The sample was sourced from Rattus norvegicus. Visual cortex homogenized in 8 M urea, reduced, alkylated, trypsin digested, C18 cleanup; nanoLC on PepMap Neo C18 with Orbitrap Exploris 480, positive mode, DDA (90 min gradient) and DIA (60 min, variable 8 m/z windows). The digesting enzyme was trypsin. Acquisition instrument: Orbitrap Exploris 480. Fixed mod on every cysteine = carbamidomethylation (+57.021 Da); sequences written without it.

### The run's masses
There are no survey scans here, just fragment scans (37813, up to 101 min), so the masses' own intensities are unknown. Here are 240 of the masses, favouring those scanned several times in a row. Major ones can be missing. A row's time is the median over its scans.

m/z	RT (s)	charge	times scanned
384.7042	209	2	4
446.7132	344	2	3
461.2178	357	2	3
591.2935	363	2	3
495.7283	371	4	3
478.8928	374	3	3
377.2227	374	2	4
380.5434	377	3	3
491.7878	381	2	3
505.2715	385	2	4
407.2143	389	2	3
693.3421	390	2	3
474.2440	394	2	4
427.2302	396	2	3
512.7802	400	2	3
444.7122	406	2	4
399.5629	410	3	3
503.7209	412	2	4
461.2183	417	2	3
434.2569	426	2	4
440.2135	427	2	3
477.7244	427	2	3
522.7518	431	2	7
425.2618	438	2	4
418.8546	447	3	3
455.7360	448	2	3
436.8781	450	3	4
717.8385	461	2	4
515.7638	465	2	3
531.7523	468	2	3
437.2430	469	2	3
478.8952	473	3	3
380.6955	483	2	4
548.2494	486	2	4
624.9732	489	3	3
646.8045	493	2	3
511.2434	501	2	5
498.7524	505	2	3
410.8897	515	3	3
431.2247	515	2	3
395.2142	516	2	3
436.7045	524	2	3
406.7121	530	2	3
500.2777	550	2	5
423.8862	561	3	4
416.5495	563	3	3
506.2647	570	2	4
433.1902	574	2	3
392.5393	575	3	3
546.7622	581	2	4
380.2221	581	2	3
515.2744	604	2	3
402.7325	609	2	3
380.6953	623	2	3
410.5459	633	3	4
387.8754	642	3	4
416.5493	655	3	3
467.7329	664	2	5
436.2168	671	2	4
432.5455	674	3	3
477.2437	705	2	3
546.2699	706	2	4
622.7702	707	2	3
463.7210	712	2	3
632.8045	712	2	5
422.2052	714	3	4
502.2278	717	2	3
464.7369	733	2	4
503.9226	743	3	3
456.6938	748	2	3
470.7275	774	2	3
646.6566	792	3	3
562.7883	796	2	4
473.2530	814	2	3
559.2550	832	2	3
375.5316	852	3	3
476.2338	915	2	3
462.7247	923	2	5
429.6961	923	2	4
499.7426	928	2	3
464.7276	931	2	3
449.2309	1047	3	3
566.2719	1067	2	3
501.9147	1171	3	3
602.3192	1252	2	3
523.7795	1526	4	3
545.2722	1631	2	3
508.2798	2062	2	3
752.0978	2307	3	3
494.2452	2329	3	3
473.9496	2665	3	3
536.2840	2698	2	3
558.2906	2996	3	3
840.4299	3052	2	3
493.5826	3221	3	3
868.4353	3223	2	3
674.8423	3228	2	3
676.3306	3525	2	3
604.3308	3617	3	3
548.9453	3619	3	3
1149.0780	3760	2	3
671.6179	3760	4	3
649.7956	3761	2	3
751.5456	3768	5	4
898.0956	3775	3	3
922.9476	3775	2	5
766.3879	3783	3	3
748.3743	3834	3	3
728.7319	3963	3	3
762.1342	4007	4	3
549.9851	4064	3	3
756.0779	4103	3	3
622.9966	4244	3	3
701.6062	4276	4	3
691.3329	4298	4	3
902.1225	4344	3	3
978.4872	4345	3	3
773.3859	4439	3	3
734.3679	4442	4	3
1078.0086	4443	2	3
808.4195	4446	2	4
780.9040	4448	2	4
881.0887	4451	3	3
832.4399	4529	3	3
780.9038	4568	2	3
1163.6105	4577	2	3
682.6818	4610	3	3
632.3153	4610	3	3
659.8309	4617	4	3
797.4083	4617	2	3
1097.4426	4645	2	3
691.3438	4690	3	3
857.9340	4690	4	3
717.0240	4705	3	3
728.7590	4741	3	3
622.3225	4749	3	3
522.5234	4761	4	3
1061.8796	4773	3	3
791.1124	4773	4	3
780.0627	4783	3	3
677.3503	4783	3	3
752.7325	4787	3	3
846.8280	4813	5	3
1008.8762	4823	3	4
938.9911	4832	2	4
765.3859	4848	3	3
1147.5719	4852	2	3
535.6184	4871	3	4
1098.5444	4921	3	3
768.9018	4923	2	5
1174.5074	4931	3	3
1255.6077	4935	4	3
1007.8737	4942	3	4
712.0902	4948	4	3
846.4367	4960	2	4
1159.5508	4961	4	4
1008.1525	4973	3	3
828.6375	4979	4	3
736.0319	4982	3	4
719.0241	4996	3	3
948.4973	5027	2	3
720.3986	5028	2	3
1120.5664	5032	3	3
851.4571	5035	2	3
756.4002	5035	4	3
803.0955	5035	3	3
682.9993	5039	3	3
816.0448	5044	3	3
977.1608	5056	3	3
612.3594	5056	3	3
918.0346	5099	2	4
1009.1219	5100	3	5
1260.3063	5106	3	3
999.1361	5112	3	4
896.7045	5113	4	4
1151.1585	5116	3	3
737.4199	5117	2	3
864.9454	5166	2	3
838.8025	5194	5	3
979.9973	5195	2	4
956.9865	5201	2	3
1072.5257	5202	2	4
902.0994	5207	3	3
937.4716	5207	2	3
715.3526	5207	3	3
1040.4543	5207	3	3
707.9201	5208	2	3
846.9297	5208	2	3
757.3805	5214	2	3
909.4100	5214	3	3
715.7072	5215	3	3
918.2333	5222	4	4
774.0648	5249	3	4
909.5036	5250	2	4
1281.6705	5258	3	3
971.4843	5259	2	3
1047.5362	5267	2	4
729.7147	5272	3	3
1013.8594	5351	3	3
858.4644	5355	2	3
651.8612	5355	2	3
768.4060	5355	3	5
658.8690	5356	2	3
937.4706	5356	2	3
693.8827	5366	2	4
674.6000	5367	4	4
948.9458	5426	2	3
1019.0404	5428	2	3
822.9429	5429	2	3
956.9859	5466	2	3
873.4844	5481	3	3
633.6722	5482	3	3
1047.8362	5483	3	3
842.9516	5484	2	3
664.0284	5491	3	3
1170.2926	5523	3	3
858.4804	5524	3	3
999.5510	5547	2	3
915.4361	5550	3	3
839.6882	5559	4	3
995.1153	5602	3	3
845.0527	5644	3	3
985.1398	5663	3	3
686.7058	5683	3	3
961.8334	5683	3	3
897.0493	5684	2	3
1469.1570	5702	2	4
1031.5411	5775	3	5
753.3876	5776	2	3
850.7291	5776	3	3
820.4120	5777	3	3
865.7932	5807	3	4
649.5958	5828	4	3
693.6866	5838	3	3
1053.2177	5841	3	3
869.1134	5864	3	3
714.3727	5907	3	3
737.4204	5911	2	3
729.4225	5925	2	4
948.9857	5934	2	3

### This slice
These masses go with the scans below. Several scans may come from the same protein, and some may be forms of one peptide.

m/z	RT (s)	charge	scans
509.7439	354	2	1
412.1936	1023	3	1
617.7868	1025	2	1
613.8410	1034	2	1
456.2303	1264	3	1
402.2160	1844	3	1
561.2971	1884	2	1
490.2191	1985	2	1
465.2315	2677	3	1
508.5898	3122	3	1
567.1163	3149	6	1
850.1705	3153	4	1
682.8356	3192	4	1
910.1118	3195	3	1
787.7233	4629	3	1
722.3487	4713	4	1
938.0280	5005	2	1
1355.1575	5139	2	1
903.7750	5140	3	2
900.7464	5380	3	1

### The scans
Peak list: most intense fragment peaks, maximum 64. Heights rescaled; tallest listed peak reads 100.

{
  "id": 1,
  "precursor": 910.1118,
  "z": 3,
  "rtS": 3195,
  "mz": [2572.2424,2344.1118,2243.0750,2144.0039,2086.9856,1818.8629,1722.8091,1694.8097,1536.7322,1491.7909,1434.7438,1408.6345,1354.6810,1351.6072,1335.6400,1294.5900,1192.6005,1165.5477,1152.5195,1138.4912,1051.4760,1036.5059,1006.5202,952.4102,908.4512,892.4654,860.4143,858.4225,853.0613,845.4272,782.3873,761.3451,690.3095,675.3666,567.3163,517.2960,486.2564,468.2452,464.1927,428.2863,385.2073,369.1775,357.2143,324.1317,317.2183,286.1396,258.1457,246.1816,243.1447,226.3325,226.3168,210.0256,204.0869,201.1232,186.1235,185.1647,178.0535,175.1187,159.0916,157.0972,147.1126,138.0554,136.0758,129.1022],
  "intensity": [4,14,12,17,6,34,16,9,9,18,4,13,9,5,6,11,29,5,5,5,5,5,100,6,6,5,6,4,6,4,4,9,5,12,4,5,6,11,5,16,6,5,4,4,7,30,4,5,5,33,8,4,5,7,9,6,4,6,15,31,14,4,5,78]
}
Putative peptide: GVEVTVGHEQEEGGKWPYAGTAEAVK
Certainty: confident
Alternative assignments: none
Fragment assignments:
  147.1126 y1
  246.1816 y2
  317.2183 y3
  517.2960 y5
  675.3666 y7
  1006.5202 y10
  1192.6005 y11
  1434.7438 y14
  782.3873 y15^2
  2086.9856 y19
  2144.0039 y20
  2243.0750 y21
  2344.1118 y22
  2572.2424 y24
  157.0972 b2
  286.1396 b3
  385.2073 b4
  486.2564 b5
  908.4512 b9
  1036.5059 b10
  1165.5477 b11
  1294.5900 b12
  1351.6072 b13
  1408.6345 b14
  1536.7322 b15
  1722.8091 b16
  468.2452 b5-H2O
  567.3163 b6-H2O
  129.1022 a2
  258.1457 a3
  357.2143 a4
  1694.8097 a16
  186.1235 internal GK
  201.1232 internal VT
  243.1447 internal GGK
  324.1317 internal GHE
  136.0758 immonium Y
  159.0916 immonium W

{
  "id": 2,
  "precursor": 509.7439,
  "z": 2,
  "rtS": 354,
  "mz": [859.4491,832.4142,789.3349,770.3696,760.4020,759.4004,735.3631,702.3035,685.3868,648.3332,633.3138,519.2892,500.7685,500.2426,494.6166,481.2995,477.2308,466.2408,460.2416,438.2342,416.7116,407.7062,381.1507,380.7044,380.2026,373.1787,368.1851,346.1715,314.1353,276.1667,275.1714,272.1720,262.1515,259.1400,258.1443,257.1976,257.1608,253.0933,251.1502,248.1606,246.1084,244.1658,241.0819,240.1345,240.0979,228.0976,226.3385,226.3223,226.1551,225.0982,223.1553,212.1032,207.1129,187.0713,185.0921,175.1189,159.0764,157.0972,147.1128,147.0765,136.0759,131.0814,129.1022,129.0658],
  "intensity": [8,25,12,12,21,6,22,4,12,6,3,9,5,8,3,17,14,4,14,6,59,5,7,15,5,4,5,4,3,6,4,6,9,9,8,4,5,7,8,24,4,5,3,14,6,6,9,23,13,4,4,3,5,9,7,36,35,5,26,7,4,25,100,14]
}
Putative peptide: GEPSEKESR
Certainty: confident
Alternative assignments: none
Fragment assignments:
  175.1189 y1
  262.1515 y2
  519.2892 y4
  648.3332 y5
  735.3631 y6
  368.1851 y6^2
  832.4142 y7
  416.7116 y7^2
  187.0713 b2
  373.1787 y3-H2O
  407.7062 y7-H2O^2
  159.0764 a2
  314.1353 internal EPS

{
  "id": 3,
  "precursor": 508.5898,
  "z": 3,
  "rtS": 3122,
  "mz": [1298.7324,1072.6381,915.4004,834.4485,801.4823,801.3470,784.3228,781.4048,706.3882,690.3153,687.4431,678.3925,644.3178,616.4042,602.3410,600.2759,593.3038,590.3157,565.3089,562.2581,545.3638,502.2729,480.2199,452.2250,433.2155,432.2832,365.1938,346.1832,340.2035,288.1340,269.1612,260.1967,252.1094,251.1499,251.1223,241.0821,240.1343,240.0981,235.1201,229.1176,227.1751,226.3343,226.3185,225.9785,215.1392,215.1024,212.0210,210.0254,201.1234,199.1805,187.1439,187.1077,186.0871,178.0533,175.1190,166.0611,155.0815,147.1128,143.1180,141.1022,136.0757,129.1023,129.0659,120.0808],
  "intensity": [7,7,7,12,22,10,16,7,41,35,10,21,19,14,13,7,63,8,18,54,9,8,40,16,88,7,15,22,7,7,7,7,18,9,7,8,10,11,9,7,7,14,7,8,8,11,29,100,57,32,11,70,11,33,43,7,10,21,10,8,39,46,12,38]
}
Putative peptide: DLNHLLQQESGNR
Certainty: confident
Alternative assignments: none
Fragment assignments:
  175.1190 y1
  346.1832 y3
  433.2155 y4
  562.2581 y5
  690.3153 y6
  229.1176 b2
  480.2199 b4
  593.3038 b5
  706.3882 b6
  834.4485 b7
  801.3470 y7-NH3
  201.1234 a2
  452.2250 a4
  565.3089 a5
  678.3925 a6
  365.1938 internal LNH

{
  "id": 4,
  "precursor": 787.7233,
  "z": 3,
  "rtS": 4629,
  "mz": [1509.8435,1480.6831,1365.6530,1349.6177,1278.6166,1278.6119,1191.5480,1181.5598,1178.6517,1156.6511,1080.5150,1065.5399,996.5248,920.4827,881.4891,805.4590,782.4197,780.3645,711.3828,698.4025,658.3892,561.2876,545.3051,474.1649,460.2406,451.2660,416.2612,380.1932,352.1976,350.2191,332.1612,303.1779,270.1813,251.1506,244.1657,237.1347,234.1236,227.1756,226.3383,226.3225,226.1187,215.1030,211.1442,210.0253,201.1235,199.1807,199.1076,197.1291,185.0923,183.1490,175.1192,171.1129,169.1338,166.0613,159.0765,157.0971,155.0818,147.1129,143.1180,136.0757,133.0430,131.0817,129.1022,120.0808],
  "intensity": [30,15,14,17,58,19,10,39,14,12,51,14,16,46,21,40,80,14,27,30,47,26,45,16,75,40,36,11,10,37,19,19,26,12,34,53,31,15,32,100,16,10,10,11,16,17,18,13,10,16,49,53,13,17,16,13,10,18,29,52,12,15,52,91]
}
Putative peptide: VHLTPYAVDSPTCDFLELQR
Certainty: confident
Alternative assignments: none
Fragment assignments:
  175.1192 y1
  303.1779 y2
  416.2612 y3
  545.3051 y4
  658.3892 y5
  805.4590 y6
  920.4827 y7
  1080.5150 y8
  1181.5598 y9
  1278.6166 y10
  1365.6530 y11
  1480.6831 y12
  237.1347 b2
  350.2191 b3
  451.2660 b4
  711.3828 b6
  782.4197 b7
  881.4891 b8
  996.5248 b9
  1065.5399 b10-H2O
  143.1180 internal AV-CO
  157.0971 internal SP-CO
  171.1129 internal AV
  185.0923 internal SP
  199.1076 internal TP
  215.1030 internal VD
  251.1506 internal HL
  332.1612 internal PYA
  352.1976 internal HLT
  474.1649 internal PTCD
  120.0808 immonium F
  133.0430 immonium C(cam)
  136.0757 immonium Y

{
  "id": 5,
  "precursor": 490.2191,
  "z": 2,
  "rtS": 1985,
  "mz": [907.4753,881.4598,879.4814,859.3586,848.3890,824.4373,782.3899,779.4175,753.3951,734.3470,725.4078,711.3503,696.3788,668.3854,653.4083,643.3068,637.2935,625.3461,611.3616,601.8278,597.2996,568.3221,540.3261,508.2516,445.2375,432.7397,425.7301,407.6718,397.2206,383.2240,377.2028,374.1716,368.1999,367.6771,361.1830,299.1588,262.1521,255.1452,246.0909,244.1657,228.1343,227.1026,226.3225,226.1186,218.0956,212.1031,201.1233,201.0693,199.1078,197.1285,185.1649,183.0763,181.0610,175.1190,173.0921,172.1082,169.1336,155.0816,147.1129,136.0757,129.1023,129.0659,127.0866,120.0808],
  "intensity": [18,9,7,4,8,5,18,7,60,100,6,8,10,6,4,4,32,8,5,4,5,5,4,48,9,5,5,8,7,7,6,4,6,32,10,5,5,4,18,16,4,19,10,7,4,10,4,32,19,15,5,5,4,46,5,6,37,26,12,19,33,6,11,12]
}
Putative peptide: MNPEFADR
Certainty: confident
Alternative assignments: none
Fragment assignments:
  175.1190 y1
  361.1830 y3
  508.2516 y4
  637.2935 y5
  734.3470 y6
  367.6771 y6^2
  848.3890 y7
  246.0909 b2
  218.0956 a2
  374.1716 internal PEF
  120.0808 immonium F

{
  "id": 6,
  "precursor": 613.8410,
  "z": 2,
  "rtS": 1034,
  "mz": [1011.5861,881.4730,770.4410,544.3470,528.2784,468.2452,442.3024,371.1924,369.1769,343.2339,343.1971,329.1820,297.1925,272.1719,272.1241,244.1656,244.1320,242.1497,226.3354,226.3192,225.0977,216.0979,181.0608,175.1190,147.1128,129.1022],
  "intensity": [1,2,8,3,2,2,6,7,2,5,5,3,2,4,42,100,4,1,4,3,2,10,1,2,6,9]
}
Putative peptide: SQLQPEPAKTK
Certainty: probable
Alternative assignments: none
Fragment assignments:
  147.1128 y1
  544.3470 y5
  770.4410 y7
  1011.5861 y9
  216.0979 b2
  329.1820 b3
  129.1022 y1-H2O
  881.4730 y8-NH3

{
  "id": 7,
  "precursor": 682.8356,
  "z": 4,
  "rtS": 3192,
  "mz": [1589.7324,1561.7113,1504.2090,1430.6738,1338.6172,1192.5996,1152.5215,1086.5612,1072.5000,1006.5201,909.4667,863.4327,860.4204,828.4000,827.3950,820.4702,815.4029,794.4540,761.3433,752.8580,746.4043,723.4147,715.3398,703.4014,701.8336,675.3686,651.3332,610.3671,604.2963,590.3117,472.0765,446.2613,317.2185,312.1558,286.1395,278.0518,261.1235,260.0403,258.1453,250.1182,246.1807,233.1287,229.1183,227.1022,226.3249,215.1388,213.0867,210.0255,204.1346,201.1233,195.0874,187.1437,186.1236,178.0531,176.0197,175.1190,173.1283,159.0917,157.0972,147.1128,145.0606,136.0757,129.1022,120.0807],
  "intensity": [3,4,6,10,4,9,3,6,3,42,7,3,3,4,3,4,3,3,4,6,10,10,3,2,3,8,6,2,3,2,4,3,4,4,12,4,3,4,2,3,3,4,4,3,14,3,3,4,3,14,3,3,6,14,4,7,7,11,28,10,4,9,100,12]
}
Same neutral mass as scan 1, at another charge and at about the same time. The peaks in common include that scan's b2, b3, y1, y2, y3, y7, y10 and y11.
Putative peptide: GVEVTVGHEQEEGGKWPYAGTAEAVK
Certainty: probable
Alternative assignments: none
Fragment assignments:
  147.1128 y1
  246.1807 y2
  317.2185 y3
  446.2613 y4
  675.3686 y7
  746.4043 y8
  909.4667 y9
  1006.5201 y10
  1192.5996 y11
  1072.5000 y20^2
  715.3398 y20^3
  157.0972 b2
  286.1395 b3
  129.1022 a2
  258.1453 a3
  173.1283 internal VT-CO
  186.1236 internal GK
  195.0874 internal GH
  201.1233 internal VT
  229.1183 internal VE
  233.1287 internal PY-CO
  261.1235 internal PY
  136.0757 immonium Y
  159.0917 immonium W

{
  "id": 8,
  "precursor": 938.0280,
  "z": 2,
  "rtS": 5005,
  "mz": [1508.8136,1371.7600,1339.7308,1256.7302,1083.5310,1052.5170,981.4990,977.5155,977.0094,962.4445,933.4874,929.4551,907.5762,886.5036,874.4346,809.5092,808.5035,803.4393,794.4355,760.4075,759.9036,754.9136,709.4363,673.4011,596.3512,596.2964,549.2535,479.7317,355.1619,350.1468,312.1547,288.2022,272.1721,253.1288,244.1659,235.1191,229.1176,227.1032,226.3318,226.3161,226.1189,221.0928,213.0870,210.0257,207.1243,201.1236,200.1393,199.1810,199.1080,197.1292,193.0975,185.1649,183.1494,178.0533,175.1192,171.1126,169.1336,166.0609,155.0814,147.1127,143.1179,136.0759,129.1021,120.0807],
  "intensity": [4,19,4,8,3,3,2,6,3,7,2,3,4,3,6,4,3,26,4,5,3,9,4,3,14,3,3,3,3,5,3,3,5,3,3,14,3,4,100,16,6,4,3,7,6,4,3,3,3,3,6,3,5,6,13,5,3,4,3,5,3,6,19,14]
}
Putative peptide: GLVPHN[Deamidated]GSLINVGSLLQR
Certainty: probable
Alternative assignments: none
Fragment assignments:
  175.1192 y1
  673.4011 y6
  886.5036 y8
  1256.7302 y12
  1371.7600 y13
  1508.8136 y14
  754.9136 y14^2
  803.4393 y15^2
  171.1126 b2
  794.4355 y15-H2O^2
  143.1179 a2
  350.1468 internal PHN[Deamidated]

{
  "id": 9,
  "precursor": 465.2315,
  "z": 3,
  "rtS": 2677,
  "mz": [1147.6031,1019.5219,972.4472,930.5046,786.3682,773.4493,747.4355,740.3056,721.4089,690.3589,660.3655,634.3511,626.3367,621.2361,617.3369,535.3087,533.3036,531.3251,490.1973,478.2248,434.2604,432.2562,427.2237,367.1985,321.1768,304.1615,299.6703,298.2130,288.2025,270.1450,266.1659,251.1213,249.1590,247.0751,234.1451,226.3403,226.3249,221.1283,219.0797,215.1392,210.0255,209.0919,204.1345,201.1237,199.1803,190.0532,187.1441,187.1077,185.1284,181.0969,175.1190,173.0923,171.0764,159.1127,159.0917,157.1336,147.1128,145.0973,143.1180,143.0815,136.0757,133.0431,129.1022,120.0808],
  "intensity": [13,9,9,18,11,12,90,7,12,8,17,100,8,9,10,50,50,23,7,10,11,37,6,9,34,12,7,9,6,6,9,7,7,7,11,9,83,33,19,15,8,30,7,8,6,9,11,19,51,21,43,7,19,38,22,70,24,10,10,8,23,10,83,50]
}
Putative peptide: DMKDMLEVKER
Certainty: confident
Alternative assignments: none
Fragment assignments:
  175.1190 y1
  304.1615 y2
  432.2562 y3
  531.3251 y4
  266.1659 y4^2
  660.3655 y5
  773.4493 y6
  1019.5219 y8
  1147.6031 y9
  247.0751 b2
  490.1973 b4
  621.2361 b5
  219.0797 a2

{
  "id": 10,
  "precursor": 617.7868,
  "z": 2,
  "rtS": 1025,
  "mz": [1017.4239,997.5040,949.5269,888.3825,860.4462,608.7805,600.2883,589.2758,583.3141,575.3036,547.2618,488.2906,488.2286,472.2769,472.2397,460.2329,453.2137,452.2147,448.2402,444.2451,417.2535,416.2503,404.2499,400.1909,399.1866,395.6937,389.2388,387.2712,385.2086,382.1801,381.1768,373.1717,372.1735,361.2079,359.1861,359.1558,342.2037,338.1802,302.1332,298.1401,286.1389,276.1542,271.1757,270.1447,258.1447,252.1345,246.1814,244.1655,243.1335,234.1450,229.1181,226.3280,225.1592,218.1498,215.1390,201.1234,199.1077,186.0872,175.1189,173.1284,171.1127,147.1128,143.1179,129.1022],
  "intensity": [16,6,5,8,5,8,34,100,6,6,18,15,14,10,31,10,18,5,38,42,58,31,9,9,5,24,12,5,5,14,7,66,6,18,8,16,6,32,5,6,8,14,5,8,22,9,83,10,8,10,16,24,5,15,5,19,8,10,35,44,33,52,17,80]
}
Putative peptide: SLEDDNERTR
Certainty: confident
Alternative assignments: none
Fragment assignments:
  175.1189 y1
  338.1802 y5^2
  395.6937 y6^2
  201.1234 b2
  888.3825 y7-NH3
  1017.4239 y8-NH3
  173.1284 a2
  608.7805 p-H2O^2

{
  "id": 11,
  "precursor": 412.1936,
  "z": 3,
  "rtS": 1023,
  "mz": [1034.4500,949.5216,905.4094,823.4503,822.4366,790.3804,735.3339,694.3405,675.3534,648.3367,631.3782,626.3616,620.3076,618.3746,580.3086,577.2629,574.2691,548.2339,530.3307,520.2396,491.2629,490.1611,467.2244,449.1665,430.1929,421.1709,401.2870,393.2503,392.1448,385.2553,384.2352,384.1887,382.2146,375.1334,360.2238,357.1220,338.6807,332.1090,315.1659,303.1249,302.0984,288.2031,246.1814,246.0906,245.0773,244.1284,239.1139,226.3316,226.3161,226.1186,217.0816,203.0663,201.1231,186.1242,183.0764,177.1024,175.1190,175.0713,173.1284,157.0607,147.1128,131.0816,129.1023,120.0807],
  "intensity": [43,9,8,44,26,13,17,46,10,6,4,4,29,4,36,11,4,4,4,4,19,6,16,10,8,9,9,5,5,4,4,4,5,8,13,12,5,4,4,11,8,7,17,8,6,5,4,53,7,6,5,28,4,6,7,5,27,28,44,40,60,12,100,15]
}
Putative peptide: SLEDDNERTR
Certainty: confident
Alternative assignments: none
Fragment assignments:
  175.1190 y1
  675.3534 y5
  790.3804 y6
  905.4094 y7
  1034.4500 y8
  574.2691 y9^2
  201.1231 b2
  173.1284 a2
Likely co-fragmented peptide: SDEMNVK (2+), giving y1 147.1128, b2 203.0663, y2 246.1814, b3 332.1090, y3 360.2238, y4 491.2629, y5 620.3076, y6 735.3339

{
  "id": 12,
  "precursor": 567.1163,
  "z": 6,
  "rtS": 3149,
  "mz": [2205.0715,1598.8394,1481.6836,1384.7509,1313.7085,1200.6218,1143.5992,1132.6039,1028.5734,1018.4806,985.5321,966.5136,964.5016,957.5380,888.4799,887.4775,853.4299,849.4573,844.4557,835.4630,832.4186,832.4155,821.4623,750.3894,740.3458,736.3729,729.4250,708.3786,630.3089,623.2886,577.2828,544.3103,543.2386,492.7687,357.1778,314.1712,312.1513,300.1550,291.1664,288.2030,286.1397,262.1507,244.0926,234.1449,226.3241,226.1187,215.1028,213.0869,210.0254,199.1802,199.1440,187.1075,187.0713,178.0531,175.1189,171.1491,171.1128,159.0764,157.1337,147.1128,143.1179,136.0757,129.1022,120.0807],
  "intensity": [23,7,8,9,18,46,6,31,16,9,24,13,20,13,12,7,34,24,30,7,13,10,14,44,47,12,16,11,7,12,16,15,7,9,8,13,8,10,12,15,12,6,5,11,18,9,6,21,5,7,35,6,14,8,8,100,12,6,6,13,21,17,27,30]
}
Compared with scan 2, this peptide measures about 2379.18 Da heavier. Recurring here: that scan's y1, y2 and y7.
Putative peptide: GGAEVHIFAPDVPQMHVIDHTKGEPSEKESR
Certainty: possible
Alternative assignments: none
Fragment assignments:
  175.1189 y1
  262.1507 y2
  832.4155 y7
  1018.4806 y9
  2205.0715 y19
  120.0807 immonium F
Likely co-fragmented peptide: DNGKHALIIYDDLSK (3+), giving y1 147.1128, y2 234.1449, y5 577.2828, b6 623.2886, b7 736.3729, y6 740.3458, b8 849.4573, y7 853.4299, y8 966.5136

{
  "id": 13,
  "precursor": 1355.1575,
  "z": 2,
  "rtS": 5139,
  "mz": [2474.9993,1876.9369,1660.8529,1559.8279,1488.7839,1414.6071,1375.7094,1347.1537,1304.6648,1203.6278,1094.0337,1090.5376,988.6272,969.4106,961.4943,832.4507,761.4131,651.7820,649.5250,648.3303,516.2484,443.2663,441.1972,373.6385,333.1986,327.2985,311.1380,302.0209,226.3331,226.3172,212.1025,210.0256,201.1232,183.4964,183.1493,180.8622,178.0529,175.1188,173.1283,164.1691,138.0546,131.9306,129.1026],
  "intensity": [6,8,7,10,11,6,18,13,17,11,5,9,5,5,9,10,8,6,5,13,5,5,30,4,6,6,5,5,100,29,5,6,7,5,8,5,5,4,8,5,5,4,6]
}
Putative peptide: SLQTDSSNTDTALATLEEALSEKER
Certainty: confident
Alternative assignments: none
Fragment assignments:
  175.1188 y1
  648.3303 y5
  761.4131 y6
  832.4507 y7
  961.4943 y8
  1090.5376 y9
  1203.6278 y10
  1304.6648 y11
  1375.7094 y12
  1488.7839 y13
  1559.8279 y14
  1876.9369 y17
  201.1232 b2
  173.1283 a2

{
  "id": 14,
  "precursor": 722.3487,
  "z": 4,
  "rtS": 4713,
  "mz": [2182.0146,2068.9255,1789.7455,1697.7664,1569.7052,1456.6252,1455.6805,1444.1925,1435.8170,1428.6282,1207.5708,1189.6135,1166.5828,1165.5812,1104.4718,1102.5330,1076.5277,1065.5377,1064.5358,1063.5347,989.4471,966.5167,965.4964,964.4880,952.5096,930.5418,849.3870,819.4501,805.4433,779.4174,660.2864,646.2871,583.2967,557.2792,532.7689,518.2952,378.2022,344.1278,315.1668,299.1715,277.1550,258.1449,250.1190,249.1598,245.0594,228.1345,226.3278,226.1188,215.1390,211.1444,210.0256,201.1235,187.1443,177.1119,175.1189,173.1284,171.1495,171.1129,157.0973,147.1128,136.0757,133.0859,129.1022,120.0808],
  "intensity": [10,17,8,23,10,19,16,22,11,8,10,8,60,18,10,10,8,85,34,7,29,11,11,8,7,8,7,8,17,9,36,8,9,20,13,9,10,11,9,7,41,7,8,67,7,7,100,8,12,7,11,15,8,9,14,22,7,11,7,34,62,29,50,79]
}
Putative peptide: RREDSMVDN[Deamidated]SQHLQIEELMNALEK
Certainty: likely
Alternative assignments: RREDSMVDNSQ[Deamidated]HLQIEELMNALEK, unlikely
Same sequence; the site is what is uncertain.
Fragment assignments for the first candidate:
  147.1128 y1
  1076.5277 y9
  1189.6135 y10
  557.2792 b4
  989.4471 b8
  1104.4718 b9
  660.2864 b11^2
  1456.6252 b12
  1569.7052 b13
  1697.7664 b14
  849.3870 b14^2
  2068.9255 b17
  2182.0146 b18
  129.1022 y1-H2O
  258.1449 y2-H2O
  1428.6282 a12

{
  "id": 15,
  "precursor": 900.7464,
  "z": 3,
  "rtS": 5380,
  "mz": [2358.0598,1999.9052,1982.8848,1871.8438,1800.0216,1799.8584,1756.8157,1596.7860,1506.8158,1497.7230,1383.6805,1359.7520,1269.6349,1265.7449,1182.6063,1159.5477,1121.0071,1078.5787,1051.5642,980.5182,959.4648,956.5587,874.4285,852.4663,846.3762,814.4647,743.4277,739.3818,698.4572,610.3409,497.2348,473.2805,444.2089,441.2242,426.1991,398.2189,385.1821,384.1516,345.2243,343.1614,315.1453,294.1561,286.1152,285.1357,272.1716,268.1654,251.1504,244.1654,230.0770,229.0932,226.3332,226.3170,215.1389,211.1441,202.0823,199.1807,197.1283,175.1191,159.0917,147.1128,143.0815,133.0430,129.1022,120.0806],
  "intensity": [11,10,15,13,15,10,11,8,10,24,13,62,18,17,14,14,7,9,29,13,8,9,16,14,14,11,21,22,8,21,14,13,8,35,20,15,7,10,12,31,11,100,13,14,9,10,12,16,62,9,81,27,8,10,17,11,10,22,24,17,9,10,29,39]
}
Putative peptide: NDITAWQDCVNNSMAQLEHQAVR
Certainty: confident
Alternative assignments: none
Fragment assignments:
  175.1191 y1
  345.2243 y3
  473.2805 y4
  610.3409 y5
  739.3818 y6
  852.4663 y7
  980.5182 y8
  1051.5642 y9
  1182.6063 y10
  1269.6349 y11
  1383.6805 y12
  1497.7230 y13
  1596.7860 y14
  1756.8157 y15
  1871.8438 y16
  1999.9052 y17
  2358.0598 y20
  230.0770 b2
  343.1614 b3
  444.2089 b4
  1982.8848 y17-NH3
  426.1991 b4-H2O
  497.2348 b5-H2O
  202.0823 a2
  133.0430 immonium C(cam)
  159.0917 immonium W

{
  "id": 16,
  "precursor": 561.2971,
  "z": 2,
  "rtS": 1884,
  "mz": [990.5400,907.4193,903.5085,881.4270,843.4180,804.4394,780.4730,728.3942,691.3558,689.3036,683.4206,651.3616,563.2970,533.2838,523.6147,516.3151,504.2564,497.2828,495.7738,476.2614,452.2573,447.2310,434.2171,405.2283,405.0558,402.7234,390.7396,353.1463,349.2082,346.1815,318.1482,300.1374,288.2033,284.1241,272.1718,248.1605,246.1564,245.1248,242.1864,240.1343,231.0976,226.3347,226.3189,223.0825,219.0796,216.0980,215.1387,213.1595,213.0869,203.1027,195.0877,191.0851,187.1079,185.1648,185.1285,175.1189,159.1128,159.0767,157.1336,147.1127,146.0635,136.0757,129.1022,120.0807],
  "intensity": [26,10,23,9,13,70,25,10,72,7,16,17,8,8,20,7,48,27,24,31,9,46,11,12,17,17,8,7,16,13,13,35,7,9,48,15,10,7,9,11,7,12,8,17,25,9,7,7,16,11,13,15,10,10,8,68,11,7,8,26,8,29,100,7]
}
Putative peptide: MSVLKEQMR
Certainty: probable
Alternative assignments: none
Fragment assignments:
  175.1189 y1
  434.2171 y3
  691.3558 y5
  346.1815 y5^2
  804.4394 y6
  402.7234 y6^2
  903.5085 y7
  452.2573 y7^2
  990.5400 y8
  495.7738 y8^2
  219.0796 b2
  318.1482 b3
  300.1374 b3-H2O
  191.0851 a2

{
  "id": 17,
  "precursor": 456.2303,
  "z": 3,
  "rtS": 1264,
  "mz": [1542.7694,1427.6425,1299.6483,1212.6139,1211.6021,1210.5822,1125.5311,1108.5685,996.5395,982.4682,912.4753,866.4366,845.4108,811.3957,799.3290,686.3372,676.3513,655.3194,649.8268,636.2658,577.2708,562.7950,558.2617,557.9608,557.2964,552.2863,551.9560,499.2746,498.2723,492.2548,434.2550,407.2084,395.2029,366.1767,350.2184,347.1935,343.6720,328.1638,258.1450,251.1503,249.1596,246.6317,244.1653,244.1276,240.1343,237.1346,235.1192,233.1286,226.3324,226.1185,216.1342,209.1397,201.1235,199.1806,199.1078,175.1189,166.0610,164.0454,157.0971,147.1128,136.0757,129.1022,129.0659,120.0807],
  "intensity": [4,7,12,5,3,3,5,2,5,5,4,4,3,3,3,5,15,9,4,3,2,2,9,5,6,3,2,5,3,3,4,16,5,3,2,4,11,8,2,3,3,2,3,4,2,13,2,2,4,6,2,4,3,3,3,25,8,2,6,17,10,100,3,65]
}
Putative peptide: GVDLHEQAQQNK
Certainty: probable
Alternative assignments: none
Fragment assignments:
  147.1128 y1
  845.4108 y7
  982.4682 y8
  1210.5822 y10
  157.0971 b2
  129.1022 a2
  244.1276 a3
  328.1638 internal QAQ
  366.1767 internal DLH

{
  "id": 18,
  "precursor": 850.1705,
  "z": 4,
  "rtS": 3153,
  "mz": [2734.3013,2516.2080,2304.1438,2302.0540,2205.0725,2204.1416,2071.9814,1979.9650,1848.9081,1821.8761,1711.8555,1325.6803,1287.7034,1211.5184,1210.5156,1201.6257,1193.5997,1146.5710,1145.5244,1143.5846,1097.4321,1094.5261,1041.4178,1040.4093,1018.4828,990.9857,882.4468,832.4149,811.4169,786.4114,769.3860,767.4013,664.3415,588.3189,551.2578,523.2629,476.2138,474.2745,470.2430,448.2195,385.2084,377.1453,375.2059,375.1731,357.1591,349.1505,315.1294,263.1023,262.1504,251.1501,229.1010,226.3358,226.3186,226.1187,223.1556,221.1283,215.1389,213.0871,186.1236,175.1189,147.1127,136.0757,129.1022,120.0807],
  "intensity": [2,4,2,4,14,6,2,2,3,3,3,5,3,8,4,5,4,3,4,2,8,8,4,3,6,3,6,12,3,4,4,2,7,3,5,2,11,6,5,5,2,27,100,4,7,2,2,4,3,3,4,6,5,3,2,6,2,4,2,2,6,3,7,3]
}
Compared with scan 2, this peptide measures about 2379.18 Da heavier. Shared peaks include that scan's y1, y2 and y7.
Putative peptide: GGAEVHIFAPDVPQMHVIDHTKGEPSEKESR
Certainty: confident
Alternative assignments: none
Fragment assignments:
  175.1189 y1
  262.1504 y2
  832.4149 y7
  1018.4828 y9
  1146.5710 y10
  1711.8555 y15
  1848.9081 y16
  1979.9650 y17
  2205.0725 y19
  2304.1438 y20
  2516.2080 y22
  2734.3013 y24
  315.1294 b4
  551.2578 b6
  664.3415 b7
  811.4169 b8
  882.4468 b9
  1094.5261 b11
  1193.5997 b12
  523.2629 a6
  357.1591 internal PQM
  120.0807 immonium F

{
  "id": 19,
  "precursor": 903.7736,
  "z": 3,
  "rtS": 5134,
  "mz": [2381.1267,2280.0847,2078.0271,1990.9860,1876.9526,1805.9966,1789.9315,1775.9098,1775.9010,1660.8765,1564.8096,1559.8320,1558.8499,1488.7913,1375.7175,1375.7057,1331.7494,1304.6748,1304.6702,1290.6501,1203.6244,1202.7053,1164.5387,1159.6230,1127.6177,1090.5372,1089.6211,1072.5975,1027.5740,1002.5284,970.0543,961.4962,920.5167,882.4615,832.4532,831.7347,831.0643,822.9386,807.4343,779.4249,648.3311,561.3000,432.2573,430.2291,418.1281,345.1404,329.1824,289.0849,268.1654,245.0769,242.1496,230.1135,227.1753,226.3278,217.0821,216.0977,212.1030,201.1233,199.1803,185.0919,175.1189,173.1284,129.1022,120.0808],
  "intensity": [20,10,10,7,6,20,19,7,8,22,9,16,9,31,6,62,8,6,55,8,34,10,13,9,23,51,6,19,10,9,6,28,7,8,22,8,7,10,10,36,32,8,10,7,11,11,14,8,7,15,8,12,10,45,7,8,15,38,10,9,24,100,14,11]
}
Same neutral mass as scan 13, in a different charge state and at about the same time. The peaks in common include that scan's y8, y9, y10, y11, y12, y13, y14 and y17.
Putative peptide: SLQTDSSNTDTALATLEEALSEKER
Certainty: confident
Alternative assignments: none
Fragment assignments:
  175.1189 y1
  432.2573 y3
  561.3000 y4
  648.3311 y5
  832.4532 y7
  961.4962 y8
  1090.5372 y9
  1203.6244 y10
  1304.6702 y11
  1375.7057 y12
  1488.7913 y13
  1559.8320 y14
  1660.8765 y15
  1775.9010 y16
  1876.9526 y17
  1990.9860 y18
  2078.0271 y19
  2280.0847 y21
  2381.1267 y22
  201.1233 b2
  329.1824 b3
  430.2291 b4
  173.1284 a2
  212.1030 internal QT-H2O
  216.0977 internal NT
  217.0821 internal TD
  230.1135 internal QT
  242.1496 internal LQ
  345.1404 internal QTD

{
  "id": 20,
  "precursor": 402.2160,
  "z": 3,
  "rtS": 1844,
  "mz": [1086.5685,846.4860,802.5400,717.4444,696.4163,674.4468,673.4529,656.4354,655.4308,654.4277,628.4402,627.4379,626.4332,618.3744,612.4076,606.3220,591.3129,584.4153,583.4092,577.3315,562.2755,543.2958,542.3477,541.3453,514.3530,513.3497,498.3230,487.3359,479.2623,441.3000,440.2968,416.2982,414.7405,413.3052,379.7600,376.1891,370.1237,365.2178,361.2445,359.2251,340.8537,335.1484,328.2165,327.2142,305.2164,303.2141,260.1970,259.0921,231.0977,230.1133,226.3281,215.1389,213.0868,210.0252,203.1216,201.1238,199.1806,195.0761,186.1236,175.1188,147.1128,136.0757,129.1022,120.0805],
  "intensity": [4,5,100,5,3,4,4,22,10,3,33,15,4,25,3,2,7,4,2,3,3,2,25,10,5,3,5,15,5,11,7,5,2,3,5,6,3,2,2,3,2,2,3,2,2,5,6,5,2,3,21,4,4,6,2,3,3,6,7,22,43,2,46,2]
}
Putative peptide: TQEEVMALKR
Certainty: confident
Alternative assignments: none
Fragment assignments:
  175.1188 y1
  303.2141 y2
  416.2982 y3
  487.3359 y4
  618.3744 y5
  717.4444 y6
  359.2251 y6^2
  846.4860 y7
  230.1133 b2
  414.7405 y7-H2O^2
  479.2623 y8-H2O^2
  1086.5685 y9-NH3
  543.2958 y9-H2O^2
  213.0868 b2-NH3

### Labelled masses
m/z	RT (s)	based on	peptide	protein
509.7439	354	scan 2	GEPSEKESR	ES1 protein homolog, mitochondrial (P56571)
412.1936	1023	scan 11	SLEDDNERTR	Erc2
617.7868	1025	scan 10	SLEDDNERTR	Erc2
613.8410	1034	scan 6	SQLQPEPAKTK	Erc2
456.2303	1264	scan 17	GVDLHEQAQQNK	Rab5b
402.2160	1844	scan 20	TQEEVMALKR	Erc2
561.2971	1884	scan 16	MSVLKEQMR	Erc2
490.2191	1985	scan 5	MNPEFADR	Erc2
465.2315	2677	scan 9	DMKDMLEVKER	Erc2
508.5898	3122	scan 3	DLNHLLQQESGNR	Erc2
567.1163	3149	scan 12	GGAEVHIFAPDVPQMHVIDHTKGEPSEKESR (uncertain)	ES1 protein homolog, mitochondrial (P56571), if the peptide is right
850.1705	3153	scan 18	GGAEVHIFAPDVPQMHVIDHTKGEPSEKESR	ES1 protein homolog, mitochondrial (P56571)
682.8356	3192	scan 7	GVEVTVGHEQEEGGKWPYAGTAEAVK	ES1 protein homolog, mitochondrial (P56571)
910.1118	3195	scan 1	GVEVTVGHEQEEGGKWPYAGTAEAVK	ES1 protein homolog, mitochondrial (P56571)
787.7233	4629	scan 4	VHLTPYAVDSPTCDFLELQR	Ccar2
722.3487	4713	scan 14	RREDSMVDN[Deamidated]SQHLQIEELMNALEK (site uncertain)	a variant or close relative of Erc2
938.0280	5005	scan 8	GLVPHN[Deamidated]GSLINVGSLLQR	Ccar2
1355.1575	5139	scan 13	SLQTDSSNTDTALATLEEALSEKER	Erc2
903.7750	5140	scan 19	SLQTDSSNTDTALATLEEALSEKER	Erc2
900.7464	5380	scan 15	NDITAWQDCVNNSMAQLEHQAVR	Bcas2

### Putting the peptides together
- Scans 1, 2, 7 and 18: 3 peptides of ES1 protein homolog, mitochondrial (P56571). These scans cover residues 71-101 and 187-212 of its 266 residues. Scan 12 may belong here too.
- Scans 3, 5, 6, 9, 10, 11, 13, 14, 16, 19 and 20: 9 peptides of ERC protein 2 (Erc2, Q8K3M6) or of its close relatives.
- Scans 4 and 8: 2 peptides of Cell cycle and apoptosis regulator 2 (Ccar2, F1LM55). These scans cover residues 226-245 and 800-817 of its 922 residues.